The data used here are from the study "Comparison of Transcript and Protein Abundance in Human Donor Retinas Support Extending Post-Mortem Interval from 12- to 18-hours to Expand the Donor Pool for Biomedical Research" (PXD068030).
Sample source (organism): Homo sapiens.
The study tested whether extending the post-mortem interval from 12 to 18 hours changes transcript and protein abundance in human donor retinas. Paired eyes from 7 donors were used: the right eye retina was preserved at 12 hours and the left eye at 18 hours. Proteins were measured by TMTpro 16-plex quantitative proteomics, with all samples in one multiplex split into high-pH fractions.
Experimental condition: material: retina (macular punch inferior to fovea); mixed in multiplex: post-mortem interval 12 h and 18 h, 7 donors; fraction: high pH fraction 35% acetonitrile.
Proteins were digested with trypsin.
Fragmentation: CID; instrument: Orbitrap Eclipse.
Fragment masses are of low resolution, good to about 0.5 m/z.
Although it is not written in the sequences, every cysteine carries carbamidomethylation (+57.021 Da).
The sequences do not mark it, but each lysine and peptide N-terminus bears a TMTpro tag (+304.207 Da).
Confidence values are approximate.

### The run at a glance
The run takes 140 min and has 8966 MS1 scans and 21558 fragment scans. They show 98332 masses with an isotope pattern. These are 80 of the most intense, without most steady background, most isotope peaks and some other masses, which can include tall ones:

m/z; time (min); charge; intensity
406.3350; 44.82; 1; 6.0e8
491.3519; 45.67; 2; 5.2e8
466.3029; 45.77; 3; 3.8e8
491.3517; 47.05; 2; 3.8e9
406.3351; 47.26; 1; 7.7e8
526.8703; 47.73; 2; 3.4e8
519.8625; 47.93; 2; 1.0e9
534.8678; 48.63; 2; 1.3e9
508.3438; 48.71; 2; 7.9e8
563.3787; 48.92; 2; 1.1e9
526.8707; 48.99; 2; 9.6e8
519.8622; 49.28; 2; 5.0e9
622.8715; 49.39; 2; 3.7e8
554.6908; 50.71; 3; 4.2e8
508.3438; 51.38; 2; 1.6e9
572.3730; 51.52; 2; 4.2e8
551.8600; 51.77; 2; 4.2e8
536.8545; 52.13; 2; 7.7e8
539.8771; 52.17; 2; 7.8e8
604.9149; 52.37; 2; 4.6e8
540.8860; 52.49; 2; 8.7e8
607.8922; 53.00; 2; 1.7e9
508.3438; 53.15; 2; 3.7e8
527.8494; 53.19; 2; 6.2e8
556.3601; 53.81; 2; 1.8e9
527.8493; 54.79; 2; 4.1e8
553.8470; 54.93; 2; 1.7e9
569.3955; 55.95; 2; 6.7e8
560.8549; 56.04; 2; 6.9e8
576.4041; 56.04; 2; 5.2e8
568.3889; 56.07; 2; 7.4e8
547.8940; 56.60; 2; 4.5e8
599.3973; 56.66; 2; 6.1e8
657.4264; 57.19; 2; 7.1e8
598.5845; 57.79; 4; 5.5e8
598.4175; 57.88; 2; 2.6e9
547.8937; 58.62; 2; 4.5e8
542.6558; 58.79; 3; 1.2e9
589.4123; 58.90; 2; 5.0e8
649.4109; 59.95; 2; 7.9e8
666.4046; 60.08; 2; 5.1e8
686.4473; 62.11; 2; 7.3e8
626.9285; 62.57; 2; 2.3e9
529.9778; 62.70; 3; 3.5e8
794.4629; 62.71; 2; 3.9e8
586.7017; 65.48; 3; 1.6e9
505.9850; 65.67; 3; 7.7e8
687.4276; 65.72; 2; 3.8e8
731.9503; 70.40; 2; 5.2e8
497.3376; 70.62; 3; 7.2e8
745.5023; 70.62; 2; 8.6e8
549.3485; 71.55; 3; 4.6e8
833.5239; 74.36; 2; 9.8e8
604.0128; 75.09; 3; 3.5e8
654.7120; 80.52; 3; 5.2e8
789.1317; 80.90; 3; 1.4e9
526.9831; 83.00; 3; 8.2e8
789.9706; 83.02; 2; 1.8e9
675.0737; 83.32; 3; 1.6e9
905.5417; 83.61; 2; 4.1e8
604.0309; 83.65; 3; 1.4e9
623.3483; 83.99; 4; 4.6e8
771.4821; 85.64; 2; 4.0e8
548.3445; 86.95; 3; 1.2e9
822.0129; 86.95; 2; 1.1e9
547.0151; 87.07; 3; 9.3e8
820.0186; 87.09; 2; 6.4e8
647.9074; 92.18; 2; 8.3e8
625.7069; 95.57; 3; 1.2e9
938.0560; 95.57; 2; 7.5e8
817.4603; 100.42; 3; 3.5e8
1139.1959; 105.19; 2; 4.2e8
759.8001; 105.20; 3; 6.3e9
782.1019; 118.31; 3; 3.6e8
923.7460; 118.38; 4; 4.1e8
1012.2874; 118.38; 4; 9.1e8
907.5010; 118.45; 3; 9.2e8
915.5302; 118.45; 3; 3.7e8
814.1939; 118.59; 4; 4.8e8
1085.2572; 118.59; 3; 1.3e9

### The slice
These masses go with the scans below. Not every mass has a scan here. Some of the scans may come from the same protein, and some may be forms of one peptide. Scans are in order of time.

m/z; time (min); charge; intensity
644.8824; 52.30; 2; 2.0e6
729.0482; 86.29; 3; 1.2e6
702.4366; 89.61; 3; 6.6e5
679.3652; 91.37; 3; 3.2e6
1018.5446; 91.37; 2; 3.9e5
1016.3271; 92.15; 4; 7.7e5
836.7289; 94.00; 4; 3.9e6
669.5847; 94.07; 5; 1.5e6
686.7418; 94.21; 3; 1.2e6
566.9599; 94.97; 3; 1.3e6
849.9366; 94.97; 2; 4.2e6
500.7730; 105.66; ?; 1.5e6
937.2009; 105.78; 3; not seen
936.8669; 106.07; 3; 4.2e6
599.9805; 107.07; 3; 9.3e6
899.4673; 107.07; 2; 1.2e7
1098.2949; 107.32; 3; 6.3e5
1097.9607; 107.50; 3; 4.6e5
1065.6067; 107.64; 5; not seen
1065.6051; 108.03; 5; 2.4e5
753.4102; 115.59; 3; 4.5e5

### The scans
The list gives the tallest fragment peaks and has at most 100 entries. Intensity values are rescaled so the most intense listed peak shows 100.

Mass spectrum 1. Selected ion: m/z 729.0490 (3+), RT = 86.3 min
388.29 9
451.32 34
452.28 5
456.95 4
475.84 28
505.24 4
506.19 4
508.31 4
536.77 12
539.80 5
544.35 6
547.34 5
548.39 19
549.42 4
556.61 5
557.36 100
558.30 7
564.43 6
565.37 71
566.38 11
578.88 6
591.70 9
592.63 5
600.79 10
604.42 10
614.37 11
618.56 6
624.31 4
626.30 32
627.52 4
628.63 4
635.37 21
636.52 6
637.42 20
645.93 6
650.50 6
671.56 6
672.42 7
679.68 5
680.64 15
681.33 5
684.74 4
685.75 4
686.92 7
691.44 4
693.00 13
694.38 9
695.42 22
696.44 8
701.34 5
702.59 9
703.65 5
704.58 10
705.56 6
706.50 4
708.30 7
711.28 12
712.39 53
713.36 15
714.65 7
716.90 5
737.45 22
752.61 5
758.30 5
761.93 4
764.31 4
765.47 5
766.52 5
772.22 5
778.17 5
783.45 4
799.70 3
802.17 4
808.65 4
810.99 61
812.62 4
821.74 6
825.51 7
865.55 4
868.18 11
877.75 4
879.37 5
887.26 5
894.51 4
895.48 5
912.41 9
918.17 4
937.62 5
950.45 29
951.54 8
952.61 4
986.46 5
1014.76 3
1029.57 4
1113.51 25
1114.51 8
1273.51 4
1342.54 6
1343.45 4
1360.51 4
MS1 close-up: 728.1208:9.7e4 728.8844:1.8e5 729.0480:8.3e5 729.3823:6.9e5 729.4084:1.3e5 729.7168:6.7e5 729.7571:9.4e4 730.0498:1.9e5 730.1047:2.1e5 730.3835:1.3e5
Shortlist:
#1 SLVCDAYCSLFNK - confident
Peak annotations:
557.36 → b7^2
565.37 → y2
810.99 → b11^2
712.39 → y3
451.32 → y1
950.45 → b6
475.84 → b6^2
1113.51 → b7
695.42 → y3-NH3
737.45 → b10^2
637.42 → b8^2
548.39 → b7-H2O^2 or y2-NH3
713.36 → y3 isotope
680.64 → b9^2
711.28 → y9^2
536.77 → y6^2
868.18 → b12^2
566.38 → y2 isotope
604.42 → b3
694.38 → y3-H2O
912.41 → y5
1114.51 → b7 isotope
696.44 → y3-NH3 isotope
951.54 → b6 isotope
825.51 → y4
547.34 → y2-H2O
895.48 → y5-NH3
879.37 → b5
452.28 → y1 isotope
1273.51 → b8
505.24 → b2
1360.51 → b9
894.51 → y5-H2O

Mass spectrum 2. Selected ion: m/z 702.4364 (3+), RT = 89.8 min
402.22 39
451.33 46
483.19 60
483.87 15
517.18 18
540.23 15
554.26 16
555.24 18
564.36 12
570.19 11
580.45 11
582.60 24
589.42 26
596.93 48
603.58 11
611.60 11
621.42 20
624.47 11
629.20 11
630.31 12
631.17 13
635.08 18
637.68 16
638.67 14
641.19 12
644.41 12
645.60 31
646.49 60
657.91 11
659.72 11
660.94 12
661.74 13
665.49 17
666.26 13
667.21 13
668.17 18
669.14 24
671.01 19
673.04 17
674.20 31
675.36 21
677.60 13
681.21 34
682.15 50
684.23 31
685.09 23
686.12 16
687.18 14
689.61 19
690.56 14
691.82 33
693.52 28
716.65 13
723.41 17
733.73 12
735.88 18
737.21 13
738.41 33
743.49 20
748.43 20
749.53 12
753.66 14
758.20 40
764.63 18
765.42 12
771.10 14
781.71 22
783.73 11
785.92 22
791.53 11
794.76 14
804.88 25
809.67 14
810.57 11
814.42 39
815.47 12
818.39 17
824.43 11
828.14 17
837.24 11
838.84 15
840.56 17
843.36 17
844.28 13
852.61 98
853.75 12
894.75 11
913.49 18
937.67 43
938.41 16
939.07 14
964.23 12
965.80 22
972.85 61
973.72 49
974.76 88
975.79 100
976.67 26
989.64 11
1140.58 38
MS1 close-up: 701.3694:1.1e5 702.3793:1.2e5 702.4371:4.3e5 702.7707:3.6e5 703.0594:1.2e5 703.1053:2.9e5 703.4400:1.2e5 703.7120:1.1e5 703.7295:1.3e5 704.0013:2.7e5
Shortlist:
#1 KLDNLVAILDINR - confident
Peak annotations:
852.61 → b10^2
646.49 → b6^2
483.19 → b3^2
682.15 → b7^2
596.93 → b5^2
937.67 → a3
814.42 → y7
402.22 → y3
1140.58 → y10
738.41 → b8^2
743.49 → y6
913.49 → y8
517.18 → y4
630.31 → y5
815.47 → y7 isotope

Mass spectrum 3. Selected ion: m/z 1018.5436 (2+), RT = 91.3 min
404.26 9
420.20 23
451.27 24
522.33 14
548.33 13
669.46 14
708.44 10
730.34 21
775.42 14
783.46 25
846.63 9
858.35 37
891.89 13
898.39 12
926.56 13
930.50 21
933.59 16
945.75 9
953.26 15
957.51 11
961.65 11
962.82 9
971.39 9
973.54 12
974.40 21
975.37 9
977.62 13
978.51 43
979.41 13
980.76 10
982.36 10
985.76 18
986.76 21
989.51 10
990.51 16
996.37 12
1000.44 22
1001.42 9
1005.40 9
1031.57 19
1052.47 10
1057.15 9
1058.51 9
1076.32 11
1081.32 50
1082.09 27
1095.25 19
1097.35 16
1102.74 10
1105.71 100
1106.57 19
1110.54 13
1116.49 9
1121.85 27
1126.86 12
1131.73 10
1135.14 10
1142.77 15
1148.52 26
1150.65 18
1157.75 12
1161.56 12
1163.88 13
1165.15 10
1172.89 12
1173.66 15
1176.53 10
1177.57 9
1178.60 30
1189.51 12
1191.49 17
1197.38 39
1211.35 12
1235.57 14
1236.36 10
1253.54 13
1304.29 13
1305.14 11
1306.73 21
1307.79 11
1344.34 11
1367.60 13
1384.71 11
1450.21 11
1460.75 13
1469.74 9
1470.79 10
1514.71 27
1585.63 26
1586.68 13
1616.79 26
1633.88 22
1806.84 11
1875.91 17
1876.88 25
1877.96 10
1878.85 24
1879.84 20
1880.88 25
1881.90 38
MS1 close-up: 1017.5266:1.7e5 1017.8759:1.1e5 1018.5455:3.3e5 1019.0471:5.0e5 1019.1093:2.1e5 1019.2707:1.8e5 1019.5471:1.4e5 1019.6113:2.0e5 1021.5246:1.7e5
Shortlist:
#1 DFYQFTFNFAK - confident
Peak annotations:
858.35 → b4
1178.60 → y7
1514.71 → b9
1585.63 → b10
1616.79 → y10
783.46 → y4
451.27 → y1
420.20 → b1
930.50 → y5
730.34 → b3
1306.73 → y8
1031.57 → y6
522.33 → y2
1235.57 → b7-H2O
669.46 → y3
1367.60 → b8
1253.54 → b7
1586.68 → b10 isotope
1161.56 → y7-NH3
1307.79 → y8 isotope
1470.79 → y9 isotope
1469.74 → y9
1005.40 → b5

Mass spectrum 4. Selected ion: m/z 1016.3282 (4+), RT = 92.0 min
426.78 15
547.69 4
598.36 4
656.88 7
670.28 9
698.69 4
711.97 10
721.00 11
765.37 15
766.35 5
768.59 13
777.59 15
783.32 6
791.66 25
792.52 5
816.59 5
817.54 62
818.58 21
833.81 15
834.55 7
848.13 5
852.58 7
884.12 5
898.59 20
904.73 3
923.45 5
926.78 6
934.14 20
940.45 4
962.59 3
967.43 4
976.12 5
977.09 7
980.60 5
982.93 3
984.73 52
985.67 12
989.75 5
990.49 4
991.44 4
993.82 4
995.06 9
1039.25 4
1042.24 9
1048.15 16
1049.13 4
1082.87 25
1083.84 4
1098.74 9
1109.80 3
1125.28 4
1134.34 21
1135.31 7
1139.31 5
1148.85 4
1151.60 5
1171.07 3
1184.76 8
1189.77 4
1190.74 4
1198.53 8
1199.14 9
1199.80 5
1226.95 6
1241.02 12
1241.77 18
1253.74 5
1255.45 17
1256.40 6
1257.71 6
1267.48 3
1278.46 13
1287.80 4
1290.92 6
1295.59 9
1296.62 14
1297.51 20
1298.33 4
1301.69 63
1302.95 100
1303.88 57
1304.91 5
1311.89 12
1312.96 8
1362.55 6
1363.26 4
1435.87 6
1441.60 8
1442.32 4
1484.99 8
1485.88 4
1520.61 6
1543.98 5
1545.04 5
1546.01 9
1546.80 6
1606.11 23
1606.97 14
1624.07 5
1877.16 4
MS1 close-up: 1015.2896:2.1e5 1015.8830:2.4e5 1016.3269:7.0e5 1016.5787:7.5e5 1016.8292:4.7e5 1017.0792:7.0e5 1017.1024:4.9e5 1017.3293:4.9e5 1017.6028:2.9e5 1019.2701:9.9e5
Shortlist:
#1 KDGNASGTTLLEALDCILPPTRPTDKPLR - confident
Peak annotations:
1302.95 → y20-H2O^2
817.54 → y4
984.73 → y14^2
1082.87 → b25^3
791.66 → y11^2
1606.11 → y27^2
818.58 → y4 isotope
1134.34 → y17^2
934.14 → b13^2
898.59 → b12^2
1255.45 → y19^2
1048.15 → b15^2
426.78 → b2^2
777.59 → b10^2
1311.89 → y20^2
1241.02 → b18^2
721.00 → b9^2
1042.24 → y15^2
1199.14 → y18^2
670.28 → b8^2
1098.74 → y16^2
1184.76 → b17^2
1441.60 → y23^2
852.58 → b2
1520.61 → y25^2
1362.55 → y21^2
848.13 → y12^2
904.73 → y13^2

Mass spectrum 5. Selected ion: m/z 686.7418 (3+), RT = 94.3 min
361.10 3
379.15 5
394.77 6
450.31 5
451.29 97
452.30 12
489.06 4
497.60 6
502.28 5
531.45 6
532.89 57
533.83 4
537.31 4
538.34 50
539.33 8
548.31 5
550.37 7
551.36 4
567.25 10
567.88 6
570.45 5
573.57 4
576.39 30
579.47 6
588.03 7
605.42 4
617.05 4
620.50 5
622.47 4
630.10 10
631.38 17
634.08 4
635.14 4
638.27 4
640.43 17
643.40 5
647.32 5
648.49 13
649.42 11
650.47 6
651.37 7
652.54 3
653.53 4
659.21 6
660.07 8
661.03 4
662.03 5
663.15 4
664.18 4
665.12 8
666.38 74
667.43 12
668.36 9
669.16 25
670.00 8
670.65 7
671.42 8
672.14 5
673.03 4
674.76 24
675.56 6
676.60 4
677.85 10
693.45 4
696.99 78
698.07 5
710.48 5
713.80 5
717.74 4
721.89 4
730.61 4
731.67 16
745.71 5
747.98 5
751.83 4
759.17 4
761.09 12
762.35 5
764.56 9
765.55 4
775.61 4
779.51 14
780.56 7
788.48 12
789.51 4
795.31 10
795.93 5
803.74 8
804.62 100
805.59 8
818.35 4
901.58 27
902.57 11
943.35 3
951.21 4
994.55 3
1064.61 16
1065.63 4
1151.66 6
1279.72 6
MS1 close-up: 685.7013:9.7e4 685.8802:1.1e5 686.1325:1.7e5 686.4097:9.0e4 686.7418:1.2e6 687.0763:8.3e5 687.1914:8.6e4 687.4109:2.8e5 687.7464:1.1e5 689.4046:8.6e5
Shortlist:
#1 IIQEIYSQIQSK - confident
Peak annotations:
804.62 → b11^2
451.29 → y1
696.99 → b9^2
666.38 → y3
532.89 → b6^2
538.34 → y2
576.39 → b7^2
901.58 → b5
640.43 → b8^2
631.38 → a3 or b8-H2O^2
1064.61 → b6
779.51 → y4
667.43 → y3 isotope
761.09 → b10^2
788.48 → b4
452.30 → y1 isotope
902.57 → b5 isotope
567.25 → b7-H2O^2
764.56 → y10^2
539.33 → y2 isotope
780.56 → y4 isotope
531.45 → b2
1279.72 → b8
1151.66 → b7
789.51 → b4 isotope
1065.63 → b6 isotope
994.55 → y6

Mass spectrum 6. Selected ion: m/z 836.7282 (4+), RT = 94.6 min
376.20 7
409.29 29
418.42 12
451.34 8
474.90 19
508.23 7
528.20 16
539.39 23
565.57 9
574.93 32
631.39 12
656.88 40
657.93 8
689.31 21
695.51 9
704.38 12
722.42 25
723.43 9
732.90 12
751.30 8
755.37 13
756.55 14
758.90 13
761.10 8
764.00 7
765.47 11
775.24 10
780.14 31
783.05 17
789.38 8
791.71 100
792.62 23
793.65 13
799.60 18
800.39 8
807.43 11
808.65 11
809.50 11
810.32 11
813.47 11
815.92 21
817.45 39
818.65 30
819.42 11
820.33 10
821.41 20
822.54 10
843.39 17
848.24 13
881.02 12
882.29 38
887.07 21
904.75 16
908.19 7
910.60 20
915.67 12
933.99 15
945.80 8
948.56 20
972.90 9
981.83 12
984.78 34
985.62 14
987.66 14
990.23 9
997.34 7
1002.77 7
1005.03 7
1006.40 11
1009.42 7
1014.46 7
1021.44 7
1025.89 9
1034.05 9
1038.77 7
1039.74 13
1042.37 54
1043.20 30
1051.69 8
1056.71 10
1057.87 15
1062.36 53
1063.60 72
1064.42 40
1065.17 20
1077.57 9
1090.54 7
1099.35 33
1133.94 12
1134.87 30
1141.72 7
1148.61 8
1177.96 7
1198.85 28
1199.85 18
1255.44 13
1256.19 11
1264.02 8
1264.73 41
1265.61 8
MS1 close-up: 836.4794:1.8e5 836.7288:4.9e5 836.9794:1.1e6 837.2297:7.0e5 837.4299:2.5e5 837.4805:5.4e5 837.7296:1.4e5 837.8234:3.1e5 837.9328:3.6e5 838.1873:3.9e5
Compared with scan 4, this peptide measures about 718.40 Da lighter. Recurring here: that scan's y4, y11^2, y12^2, y13^2, y14^2, y15^2 and y18^2. Shifted by that mass, divided by the ion's charge: that scan's b18^2 to 882.29 (b14^2 here).
Shortlist:
#1 ASGTTLLEALDCILPPTRPTDKPLR - confident
Peak annotations:
791.71 → y11^2
1042.37 → y15^2
656.88 → y14^3
817.45 → y4
882.29 → b14^2
984.78 → y14^2
1198.85 → y18^2
722.42 → b5
948.56 → b7
799.60 → y4-H2O or y18^3
904.75 → y13^2
848.24 → y12^2
1255.44 → y19^2 or b21-H2O^2
704.38 → b5-H2O
1077.57 → b8
723.43 → b5 isotope
1148.61 → b9
376.20 → b1

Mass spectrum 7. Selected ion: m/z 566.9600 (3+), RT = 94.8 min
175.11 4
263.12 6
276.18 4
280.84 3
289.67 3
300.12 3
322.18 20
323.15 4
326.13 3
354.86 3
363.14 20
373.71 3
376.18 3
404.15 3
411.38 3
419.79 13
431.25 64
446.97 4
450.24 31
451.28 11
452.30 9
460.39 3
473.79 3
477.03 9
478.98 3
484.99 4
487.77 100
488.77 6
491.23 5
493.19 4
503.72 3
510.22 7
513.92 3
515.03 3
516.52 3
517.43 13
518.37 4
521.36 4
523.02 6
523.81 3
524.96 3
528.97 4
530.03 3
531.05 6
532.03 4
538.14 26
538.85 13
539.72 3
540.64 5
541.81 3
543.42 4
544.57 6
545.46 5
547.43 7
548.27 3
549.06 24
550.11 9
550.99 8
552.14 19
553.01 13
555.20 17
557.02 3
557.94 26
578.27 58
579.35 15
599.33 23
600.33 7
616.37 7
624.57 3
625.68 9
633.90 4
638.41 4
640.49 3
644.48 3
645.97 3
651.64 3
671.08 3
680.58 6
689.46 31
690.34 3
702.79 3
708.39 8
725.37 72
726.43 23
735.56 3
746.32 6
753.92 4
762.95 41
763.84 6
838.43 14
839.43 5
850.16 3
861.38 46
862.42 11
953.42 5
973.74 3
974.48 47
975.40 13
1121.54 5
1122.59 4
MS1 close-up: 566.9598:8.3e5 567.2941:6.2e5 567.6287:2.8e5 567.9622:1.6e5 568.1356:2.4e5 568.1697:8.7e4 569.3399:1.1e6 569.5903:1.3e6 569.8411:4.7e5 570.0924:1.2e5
Shortlist:
#1 FM(+15.99)FDLFQQFR - confident
Peak annotations:
487.77 → b5^2
725.37 → y5
431.25 → b4^2
578.27 → y4
974.48 → b5
861.38 → b4
762.95 → b9^2
689.46 → b8^2
450.24 → y3
726.43 → y5 isotope
599.33 → b2
322.18 → y2
363.14 → y5^2
579.35 → y4 isotope
838.43 → y6
975.40 → b5 isotope
419.79 → y6^2
862.42 → b4 isotope
451.28 → y3 isotope
625.68 → b7^2
600.33 → b2 isotope
746.32 → b3
953.42 → y7
1121.54 → b6
839.43 → y6 isotope
1122.59 → b6 isotope
175.11 → y1

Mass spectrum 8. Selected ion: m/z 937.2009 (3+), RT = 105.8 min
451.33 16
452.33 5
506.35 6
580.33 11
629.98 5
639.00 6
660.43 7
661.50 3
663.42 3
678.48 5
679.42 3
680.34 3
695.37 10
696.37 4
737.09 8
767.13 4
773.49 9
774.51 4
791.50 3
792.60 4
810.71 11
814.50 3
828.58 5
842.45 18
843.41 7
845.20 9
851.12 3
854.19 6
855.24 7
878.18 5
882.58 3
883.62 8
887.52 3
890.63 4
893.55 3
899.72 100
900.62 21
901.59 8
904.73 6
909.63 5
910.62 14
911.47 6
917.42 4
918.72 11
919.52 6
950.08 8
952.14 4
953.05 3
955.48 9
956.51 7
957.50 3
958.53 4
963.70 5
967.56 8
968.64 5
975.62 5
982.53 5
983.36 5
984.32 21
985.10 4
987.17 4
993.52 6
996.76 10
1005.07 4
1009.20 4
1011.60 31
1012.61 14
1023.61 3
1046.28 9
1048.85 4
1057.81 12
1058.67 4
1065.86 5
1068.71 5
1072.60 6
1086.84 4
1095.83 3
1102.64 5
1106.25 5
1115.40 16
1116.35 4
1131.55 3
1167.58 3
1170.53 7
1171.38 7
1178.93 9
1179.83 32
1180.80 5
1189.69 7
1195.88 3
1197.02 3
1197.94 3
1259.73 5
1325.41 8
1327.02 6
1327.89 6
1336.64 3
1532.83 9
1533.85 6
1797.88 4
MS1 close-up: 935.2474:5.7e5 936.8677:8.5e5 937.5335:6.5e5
Shortlist:
#1 ELILHTPPAPVFSFLFDEK selected as M+1 - confident
Peak annotations:
899.72 → y13^2
1179.83 → b18^2
1011.60 → b6
984.32 → b15^2
842.45 → y4
1115.40 → b17^2
451.33 → y1
910.62 → b5
1012.61 → b6 isotope
1057.81 → b16^2
918.72 → b14-H2O^2
580.33 → y2
810.71 → b12^2
695.37 → y3
845.20 → b13-H2O^2
773.49 → b4
955.48 → y5
1532.83 → y10
950.08 → y14^2
737.09 → b11^2
660.43 → b3
843.41 → y4 isotope
956.51 → y5 isotope
1189.69 → y7
639.00 → b9^2
911.47 → b5 isotope
1533.85 → y10 isotope
1102.64 → y6
452.33 → y1 isotope
1797.88 → y13
696.37 → y3 isotope
774.51 → b4 isotope
1336.64 → y8
851.12 → y12^2
661.50 → b3 isotope

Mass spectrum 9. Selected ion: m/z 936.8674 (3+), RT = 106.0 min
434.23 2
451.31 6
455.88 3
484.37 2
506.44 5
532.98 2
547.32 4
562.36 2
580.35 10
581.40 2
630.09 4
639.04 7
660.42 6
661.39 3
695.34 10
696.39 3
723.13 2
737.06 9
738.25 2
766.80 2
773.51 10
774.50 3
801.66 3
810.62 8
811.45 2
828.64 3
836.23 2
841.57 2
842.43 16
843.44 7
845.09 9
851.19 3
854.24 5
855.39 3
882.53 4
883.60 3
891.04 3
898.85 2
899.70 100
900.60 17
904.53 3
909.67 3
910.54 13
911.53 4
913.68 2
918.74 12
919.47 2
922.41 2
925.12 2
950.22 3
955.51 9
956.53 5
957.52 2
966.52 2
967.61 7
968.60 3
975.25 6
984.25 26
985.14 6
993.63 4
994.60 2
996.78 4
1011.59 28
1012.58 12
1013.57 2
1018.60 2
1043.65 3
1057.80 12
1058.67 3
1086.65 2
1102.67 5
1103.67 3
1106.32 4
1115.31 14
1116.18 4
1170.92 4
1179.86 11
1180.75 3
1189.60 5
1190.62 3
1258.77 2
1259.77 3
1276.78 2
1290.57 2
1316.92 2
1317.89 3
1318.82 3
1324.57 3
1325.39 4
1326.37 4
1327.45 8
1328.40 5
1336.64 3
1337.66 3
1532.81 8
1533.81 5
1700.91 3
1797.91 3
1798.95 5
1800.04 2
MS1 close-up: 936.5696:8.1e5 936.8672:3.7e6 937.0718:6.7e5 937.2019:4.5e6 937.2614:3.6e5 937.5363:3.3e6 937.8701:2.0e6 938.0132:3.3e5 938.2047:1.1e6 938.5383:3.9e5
Shortlist:
#1 ELILHTPPAPVFSFLFDEK - confident
Peak annotations:
899.70 → y13^2
1011.59 → b6
984.25 → b15^2
842.43 → y4
1115.31 → b17^2
910.54 → b5
1057.80 → b16^2
1012.58 → b6 isotope
918.74 → b14-H2O^2
1179.86 → b18^2
580.35 → y2
773.51 → b4
695.34 → y3
845.09 → b13-H2O^2
737.06 → b11^2
955.51 → y5
1532.81 → y10
810.62 → b12^2
843.44 → y4 isotope
639.04 → b9^2
451.31 → y1
660.42 → b3
1533.81 → y10 isotope
1102.67 → y6
1189.60 → y7
956.53 → y5 isotope
911.53 → b5 isotope
993.63 → b6-H2O
547.32 → b2
1797.91 → y13
1336.64 → y8
696.39 → y3 isotope
1337.66 → y8 isotope
1190.62 → y7 isotope
774.50 → b4 isotope
1700.91 → y12
1103.67 → y6 isotope
661.39 → b3 isotope
950.22 → y14^2
581.40 → y2 isotope
766.80 → y10^2
1276.78 → b9
994.60 → b6-H2O isotope

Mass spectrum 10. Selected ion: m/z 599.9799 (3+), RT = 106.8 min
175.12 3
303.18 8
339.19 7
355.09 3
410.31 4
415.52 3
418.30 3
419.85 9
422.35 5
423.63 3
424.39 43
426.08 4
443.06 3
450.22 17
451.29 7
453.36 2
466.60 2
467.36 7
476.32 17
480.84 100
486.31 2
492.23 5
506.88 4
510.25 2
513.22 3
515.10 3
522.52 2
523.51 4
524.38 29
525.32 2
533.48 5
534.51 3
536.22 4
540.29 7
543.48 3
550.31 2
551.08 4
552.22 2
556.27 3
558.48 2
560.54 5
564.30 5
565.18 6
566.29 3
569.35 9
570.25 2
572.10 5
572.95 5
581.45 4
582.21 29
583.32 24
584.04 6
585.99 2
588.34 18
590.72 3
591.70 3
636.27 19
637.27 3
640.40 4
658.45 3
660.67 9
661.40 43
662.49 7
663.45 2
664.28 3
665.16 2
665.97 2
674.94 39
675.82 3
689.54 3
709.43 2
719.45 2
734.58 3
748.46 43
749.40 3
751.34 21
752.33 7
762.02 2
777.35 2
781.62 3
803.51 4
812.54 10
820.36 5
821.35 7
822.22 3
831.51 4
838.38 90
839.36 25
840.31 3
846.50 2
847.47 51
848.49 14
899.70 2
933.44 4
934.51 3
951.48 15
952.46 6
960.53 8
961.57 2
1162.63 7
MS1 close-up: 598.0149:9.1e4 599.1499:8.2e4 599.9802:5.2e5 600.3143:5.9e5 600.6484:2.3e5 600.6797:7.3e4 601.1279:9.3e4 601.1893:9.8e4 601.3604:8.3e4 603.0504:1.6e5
Shortlist:
#1 LDQWLSDWFQR - confident
Peak annotations:
480.84 → b5^2
838.38 → y6
847.47 → b4
661.40 → b3
748.46 → b9^2
424.39 → b4^2
674.94 → b8^2
524.38 → b6^2
582.21 → b7^2
839.36 → y6 isotope
751.34 → y5
636.27 → y4
450.22 → y3
476.32 → y7^2
951.48 → y7
848.49 → b4 isotope
812.54 → b10^2
569.35 → y8^2
419.85 → y6^2
303.18 → y2
960.53 → b5
662.49 → b3 isotope
752.33 → y5 isotope
451.29 → y3 isotope
1162.63 → b7
952.46 → y7 isotope
637.27 → y4 isotope
175.12 → y1
418.30 → b1
961.57 → b5 isotope

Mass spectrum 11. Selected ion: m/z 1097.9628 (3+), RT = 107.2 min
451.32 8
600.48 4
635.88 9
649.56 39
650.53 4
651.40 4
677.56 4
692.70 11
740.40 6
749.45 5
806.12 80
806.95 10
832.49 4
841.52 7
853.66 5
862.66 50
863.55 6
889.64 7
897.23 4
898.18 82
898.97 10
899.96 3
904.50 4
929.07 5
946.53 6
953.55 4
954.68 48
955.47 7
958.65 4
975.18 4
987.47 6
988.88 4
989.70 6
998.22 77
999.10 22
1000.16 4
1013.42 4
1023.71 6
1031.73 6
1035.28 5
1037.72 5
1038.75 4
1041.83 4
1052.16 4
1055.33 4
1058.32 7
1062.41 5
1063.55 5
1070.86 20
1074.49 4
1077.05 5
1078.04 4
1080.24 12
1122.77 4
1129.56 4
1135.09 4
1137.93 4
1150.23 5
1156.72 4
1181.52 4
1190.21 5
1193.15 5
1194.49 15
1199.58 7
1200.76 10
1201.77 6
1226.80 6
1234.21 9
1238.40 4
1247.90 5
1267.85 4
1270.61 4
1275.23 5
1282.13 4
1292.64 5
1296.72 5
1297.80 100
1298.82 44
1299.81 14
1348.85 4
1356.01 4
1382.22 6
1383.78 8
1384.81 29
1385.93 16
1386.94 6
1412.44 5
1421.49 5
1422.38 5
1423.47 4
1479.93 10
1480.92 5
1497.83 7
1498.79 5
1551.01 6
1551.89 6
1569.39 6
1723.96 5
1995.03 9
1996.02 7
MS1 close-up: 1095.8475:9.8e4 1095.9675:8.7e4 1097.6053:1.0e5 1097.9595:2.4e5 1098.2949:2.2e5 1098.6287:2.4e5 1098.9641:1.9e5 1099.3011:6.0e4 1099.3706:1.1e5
Shortlist:
#1 GFGGAM(+15.99)TDAAALNILALSPPAQNLLLK - confident
Peak annotations:
1297.80 → y9
898.18 → y14^2 or b16^2
806.12 → b14^2
998.22 → b18^2
862.66 → b15^2
954.68 → b17^2
1298.82 → y9 isotope
649.56 → y9^2
1384.81 → y10
1385.93 → y10 isotope
1194.49 → b22^2
1479.93 → y11-H2O
1200.76 → y8
635.88 → b11^2
1995.03 → b18
451.32 → y1
1199.58 → b10
1996.02 → b18 isotope
1201.77 → y8 isotope
1551.01 → y12-H2O
1723.96 → b15
1181.52 → b10-H2O
1270.61 → b11
677.56 → y3

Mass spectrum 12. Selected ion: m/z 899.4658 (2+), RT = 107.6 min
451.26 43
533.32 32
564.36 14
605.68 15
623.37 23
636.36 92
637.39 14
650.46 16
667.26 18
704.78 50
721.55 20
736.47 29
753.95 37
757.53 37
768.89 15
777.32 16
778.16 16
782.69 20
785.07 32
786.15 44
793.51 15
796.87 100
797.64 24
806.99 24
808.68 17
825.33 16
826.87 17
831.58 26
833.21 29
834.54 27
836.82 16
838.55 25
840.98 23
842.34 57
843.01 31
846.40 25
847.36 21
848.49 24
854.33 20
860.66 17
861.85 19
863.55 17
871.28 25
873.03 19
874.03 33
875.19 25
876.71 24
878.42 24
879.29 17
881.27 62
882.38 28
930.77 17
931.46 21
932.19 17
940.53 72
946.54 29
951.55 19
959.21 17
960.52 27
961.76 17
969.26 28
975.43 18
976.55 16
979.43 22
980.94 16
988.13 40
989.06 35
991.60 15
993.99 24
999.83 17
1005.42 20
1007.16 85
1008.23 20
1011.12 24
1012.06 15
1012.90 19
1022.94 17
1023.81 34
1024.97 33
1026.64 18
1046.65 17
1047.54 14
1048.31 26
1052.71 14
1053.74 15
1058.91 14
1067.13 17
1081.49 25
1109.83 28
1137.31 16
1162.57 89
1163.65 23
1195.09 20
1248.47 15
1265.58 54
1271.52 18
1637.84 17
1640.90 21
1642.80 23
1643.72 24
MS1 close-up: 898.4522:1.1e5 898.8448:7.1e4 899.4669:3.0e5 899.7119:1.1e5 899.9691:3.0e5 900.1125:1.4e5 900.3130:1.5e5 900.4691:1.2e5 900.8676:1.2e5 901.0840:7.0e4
The same neutral mass as scan 10, at another charge. The peaks in common include scan 10's b5, b7, y4, y6 and y7.
Shortlist:
#1 LDQWLSDWFQR - probable
Peak annotations:
636.36 → y4
1162.57 → b7
1265.58 → y9
533.32 → b2
960.52 → b5
838.55 → y6
1163.65 → b7 isotope
951.55 → y7
637.39 → y4 isotope

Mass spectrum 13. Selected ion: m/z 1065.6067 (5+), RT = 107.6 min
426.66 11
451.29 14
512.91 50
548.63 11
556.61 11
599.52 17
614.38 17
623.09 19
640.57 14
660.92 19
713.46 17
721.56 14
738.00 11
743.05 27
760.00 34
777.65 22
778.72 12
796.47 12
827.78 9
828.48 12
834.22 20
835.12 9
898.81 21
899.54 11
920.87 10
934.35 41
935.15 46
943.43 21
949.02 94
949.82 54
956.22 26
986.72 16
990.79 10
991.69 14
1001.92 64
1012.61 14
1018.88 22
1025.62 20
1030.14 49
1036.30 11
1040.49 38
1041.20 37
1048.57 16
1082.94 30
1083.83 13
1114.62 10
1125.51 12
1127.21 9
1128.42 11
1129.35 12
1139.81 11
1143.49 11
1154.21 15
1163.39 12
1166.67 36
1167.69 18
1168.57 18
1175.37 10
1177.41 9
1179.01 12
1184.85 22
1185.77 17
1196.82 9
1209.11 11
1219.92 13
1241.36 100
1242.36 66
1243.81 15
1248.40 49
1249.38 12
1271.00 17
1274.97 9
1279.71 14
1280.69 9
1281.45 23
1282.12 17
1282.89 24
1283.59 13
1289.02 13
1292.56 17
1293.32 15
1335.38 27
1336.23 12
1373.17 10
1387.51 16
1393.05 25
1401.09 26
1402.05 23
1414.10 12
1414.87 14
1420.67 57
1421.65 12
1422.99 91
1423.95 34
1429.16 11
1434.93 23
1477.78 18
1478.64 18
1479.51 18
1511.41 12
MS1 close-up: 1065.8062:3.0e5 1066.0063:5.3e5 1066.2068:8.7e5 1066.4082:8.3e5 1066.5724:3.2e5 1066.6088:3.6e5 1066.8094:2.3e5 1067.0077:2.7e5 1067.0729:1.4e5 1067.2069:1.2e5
Shortlist:
#1 KDGN(+0.98)ASGTTLLEALDCILPPTRPTDKPLRLPLQDVYK - probable
Peak annotations:
512.91 → b4^2
1166.67 → y7
1082.94 → b25^3
1167.69 → y7 isotope
614.38 → y2
713.46 → y3
1048.57 → b15^2
1279.71 → y8
721.56 → b9^2
451.29 → y1
640.57 → y8^2
828.48 → y4
1280.69 → y8 isotope

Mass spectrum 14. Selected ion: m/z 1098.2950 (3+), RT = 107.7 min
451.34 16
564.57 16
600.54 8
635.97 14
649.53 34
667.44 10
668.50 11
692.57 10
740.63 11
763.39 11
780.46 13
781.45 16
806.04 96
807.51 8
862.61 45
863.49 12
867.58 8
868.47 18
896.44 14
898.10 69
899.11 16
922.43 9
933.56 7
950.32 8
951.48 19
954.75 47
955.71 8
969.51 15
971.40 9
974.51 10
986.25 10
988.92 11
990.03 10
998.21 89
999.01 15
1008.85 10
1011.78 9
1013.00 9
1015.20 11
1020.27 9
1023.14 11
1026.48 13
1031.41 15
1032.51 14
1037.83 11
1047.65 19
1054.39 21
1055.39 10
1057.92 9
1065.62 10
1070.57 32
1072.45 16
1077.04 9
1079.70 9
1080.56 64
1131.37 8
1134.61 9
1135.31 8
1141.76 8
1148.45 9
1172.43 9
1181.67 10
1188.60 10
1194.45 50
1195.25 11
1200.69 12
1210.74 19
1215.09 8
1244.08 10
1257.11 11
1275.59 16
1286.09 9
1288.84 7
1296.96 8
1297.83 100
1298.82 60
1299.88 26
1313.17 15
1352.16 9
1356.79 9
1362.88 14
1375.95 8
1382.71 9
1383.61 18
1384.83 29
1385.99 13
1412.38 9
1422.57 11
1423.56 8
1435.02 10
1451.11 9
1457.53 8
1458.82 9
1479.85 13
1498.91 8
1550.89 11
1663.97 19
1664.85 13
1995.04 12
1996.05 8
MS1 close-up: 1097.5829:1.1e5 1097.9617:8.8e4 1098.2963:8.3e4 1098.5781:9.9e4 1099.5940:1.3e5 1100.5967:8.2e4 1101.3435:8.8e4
Shortlist:
#1 GFGGAM(+15.99)TDAAALNILALSPPAQNLLLK selected as M+1 - probable
Peak annotations:
1297.83 → y9
806.04 → b14^2
998.21 → b18^2
898.10 → y14^2 or b16^2
1298.82 → y9 isotope
1194.45 → b22^2
954.75 → b17^2
862.61 → b15^2
649.53 → y9^2
1384.83 → y10
1047.65 → y17^2
1383.61 → b12
451.34 → y1
564.57 → y2
1385.99 → y10 isotope
1479.85 → y11-H2O or b13-H2O
1200.69 → y8
1995.04 → b18
1550.89 → y12-H2O
1011.78 → y16^2
1412.38 → b26-H2O^2
1996.05 → b18 isotope

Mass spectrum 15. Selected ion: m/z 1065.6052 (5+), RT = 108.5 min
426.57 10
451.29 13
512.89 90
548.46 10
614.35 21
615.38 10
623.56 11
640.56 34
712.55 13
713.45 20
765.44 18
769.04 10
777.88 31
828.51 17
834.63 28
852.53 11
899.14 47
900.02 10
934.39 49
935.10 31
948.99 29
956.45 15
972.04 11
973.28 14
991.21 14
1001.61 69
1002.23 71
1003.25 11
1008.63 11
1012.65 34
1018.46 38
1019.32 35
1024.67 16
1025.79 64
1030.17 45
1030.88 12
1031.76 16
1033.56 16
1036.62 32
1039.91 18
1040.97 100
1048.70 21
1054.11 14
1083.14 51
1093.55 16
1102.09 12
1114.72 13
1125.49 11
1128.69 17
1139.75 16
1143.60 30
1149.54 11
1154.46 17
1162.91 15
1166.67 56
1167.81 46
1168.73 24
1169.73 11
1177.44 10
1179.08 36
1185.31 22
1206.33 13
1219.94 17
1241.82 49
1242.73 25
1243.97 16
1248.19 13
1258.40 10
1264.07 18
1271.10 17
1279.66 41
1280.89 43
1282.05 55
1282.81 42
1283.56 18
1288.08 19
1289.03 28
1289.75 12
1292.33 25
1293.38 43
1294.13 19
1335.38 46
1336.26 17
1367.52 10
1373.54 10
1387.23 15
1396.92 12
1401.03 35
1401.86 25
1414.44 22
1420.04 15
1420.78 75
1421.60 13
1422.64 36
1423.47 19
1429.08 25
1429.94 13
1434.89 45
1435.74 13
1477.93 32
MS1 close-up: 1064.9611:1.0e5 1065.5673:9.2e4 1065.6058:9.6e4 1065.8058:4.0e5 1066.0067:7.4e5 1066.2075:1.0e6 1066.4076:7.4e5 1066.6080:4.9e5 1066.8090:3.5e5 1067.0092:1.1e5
Same precursor as scan 13. Recurring here: scan 13's b25^3, y1, y2, y3, y4, y7, y8 and y8^2.
Shortlist:
#1 KDGN(+0.98)ASGTTLLEALDCILPPTRPTDKPLRLPLQDVYK - probable
Peak annotations:
512.89 → b4^2
1166.67 → y7
1083.14 → b25^3
1241.82 → b18^2
899.14 → b12^2
1167.81 → y7 isotope
1279.66 → y8
640.56 → y8^2
777.88 → b10^2
834.63 → b11^2 or b2-H2O
1185.31 → b17^2
1048.70 → b15^2
614.35 → y2
713.45 → y3
828.51 → y4
1128.69 → b16^2
1024.67 → b4
956.45 → y5
991.21 → b14^2
451.29 → y1
852.53 → b2
615.38 → y2 isotope
548.46 → b5^2
1373.54 → y18^2

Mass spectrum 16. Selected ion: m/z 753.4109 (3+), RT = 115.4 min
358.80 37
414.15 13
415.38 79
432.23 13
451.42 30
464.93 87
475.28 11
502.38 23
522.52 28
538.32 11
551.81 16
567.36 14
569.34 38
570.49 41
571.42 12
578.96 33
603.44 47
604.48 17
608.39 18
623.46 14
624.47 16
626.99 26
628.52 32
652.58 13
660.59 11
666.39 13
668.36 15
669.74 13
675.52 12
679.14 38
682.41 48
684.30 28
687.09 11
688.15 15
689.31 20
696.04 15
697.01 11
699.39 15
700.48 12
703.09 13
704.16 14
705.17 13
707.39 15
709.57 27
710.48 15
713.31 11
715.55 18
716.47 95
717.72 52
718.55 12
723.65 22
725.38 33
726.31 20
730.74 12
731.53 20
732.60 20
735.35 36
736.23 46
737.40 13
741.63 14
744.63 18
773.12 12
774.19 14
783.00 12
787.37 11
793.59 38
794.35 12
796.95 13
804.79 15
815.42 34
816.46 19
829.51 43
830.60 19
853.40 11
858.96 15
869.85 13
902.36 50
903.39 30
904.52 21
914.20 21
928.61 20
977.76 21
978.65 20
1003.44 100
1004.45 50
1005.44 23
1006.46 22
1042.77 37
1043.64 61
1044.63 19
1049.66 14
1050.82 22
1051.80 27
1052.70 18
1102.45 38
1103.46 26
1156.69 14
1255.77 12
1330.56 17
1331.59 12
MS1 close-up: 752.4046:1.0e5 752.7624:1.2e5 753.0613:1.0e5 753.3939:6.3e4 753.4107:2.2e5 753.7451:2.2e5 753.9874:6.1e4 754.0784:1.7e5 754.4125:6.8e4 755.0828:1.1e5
Shortlist:
#1 GLQLLVDLVTSMDHQER - confident
Peak annotations:
1003.44 → y8
716.47 → b4
1043.64 → b7
902.36 → y7
1004.45 → y8 isotope
603.44 → b3
829.51 → b5
1102.45 → y9
679.14 → b10^2
569.34 → y4
1042.77 → b16^2
815.42 → y6
578.96 → b8^2
628.52 → b9^2
903.39 → y7 isotope
684.30 → y5
1103.46 → y9 isotope
502.38 → y8^2
914.20 → b14^2
928.61 → b6
816.46 → y6 isotope
830.60 → b5 isotope
1044.63 → b7 isotope
608.39 → y10^2
715.55 → y12^2
1330.56 → y11
604.48 → b3 isotope
551.81 → y9^2
1156.69 → b8
432.23 → y3
1255.77 → b9
1331.59 → y11 isotope
475.28 → b2

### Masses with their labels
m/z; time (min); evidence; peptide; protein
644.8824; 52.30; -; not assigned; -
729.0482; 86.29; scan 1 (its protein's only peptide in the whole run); SLVCDAYCSLFNK; PARS2 (rests on one peptide)
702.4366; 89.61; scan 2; KLDNLVAILDINR; TKT
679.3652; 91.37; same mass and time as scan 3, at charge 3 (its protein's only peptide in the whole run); DFYQFTFNFAK; DCUN1D1 (rests on one peptide)
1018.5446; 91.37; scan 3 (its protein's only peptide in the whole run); DFYQFTFNFAK; DCUN1D1 (rests on one peptide)
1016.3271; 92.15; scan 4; KDGNASGTTLLEALDCILPPTRPTDKPLR; EEF1A1 (or a close relative)
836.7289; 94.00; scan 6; ASGTTLLEALDCILPPTRPTDKPLR; EEF1A1 (or a close relative)
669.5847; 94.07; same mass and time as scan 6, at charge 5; ASGTTLLEALDCILPPTRPTDKPLR; EEF1A1 (or a close relative)
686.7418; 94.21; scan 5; IIQEIYSQIQSK; TKT
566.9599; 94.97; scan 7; FM(+15.99)FDLFQQFR; SERPINB3 (or a close relative)
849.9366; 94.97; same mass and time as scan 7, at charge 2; FM(+15.99)FDLFQQFR; SERPINB3 (or a close relative)
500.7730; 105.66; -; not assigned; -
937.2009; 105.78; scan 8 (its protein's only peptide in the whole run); ELILHTPPAPVFSFLFDEK selected as M+1; TRIM36 (rests on one peptide)
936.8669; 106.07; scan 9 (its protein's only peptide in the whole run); ELILHTPPAPVFSFLFDEK; TRIM36 (rests on one peptide)
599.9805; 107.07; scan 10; LDQWLSDWFQR; PLCD4
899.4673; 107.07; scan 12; LDQWLSDWFQR; PLCD4
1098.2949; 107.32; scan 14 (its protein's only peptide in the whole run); GFGGAM(+15.99)TDAAALNILALSPPAQNLLLK selected as M+1; GBA1 (rests on one peptide)
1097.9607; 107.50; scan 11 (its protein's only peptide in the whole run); GFGGAM(+15.99)TDAAALNILALSPPAQNLLLK; GBA1 (rests on one peptide)
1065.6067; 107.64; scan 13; KDGN(+0.98)ASGTTLLEALDCILPPTRPTDKPLRLPLQDVYK; EEF1A1 (or a close relative)
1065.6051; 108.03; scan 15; KDGN(+0.98)ASGTTLLEALDCILPPTRPTDKPLRLPLQDVYK; EEF1A1 (or a close relative)
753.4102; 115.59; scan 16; GLQLLVDLVTSMDHQER; PLCD4

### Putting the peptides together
- Scans 2 and 5: 2 peptides of Transketolase (TKT, P29401). These scans cover residues 174-186 and 270-281 of its 623 residues.
- Scans 4, 6, 13 and 15: 3 peptides of Elongation factor 1-alpha 1 (EEF1A1, P68104). These scans cover residues 219-255 of its 462 residues. Each could also come from a close relative.
- Scans 10, 12 and 16: 2 peptides of 1-phosphatidylinositol 4,5-bisphosphate phosphodiesterase delta-4 (PLCD4, Q9BRC7). These scans cover residues 118-145 of its 762 residues.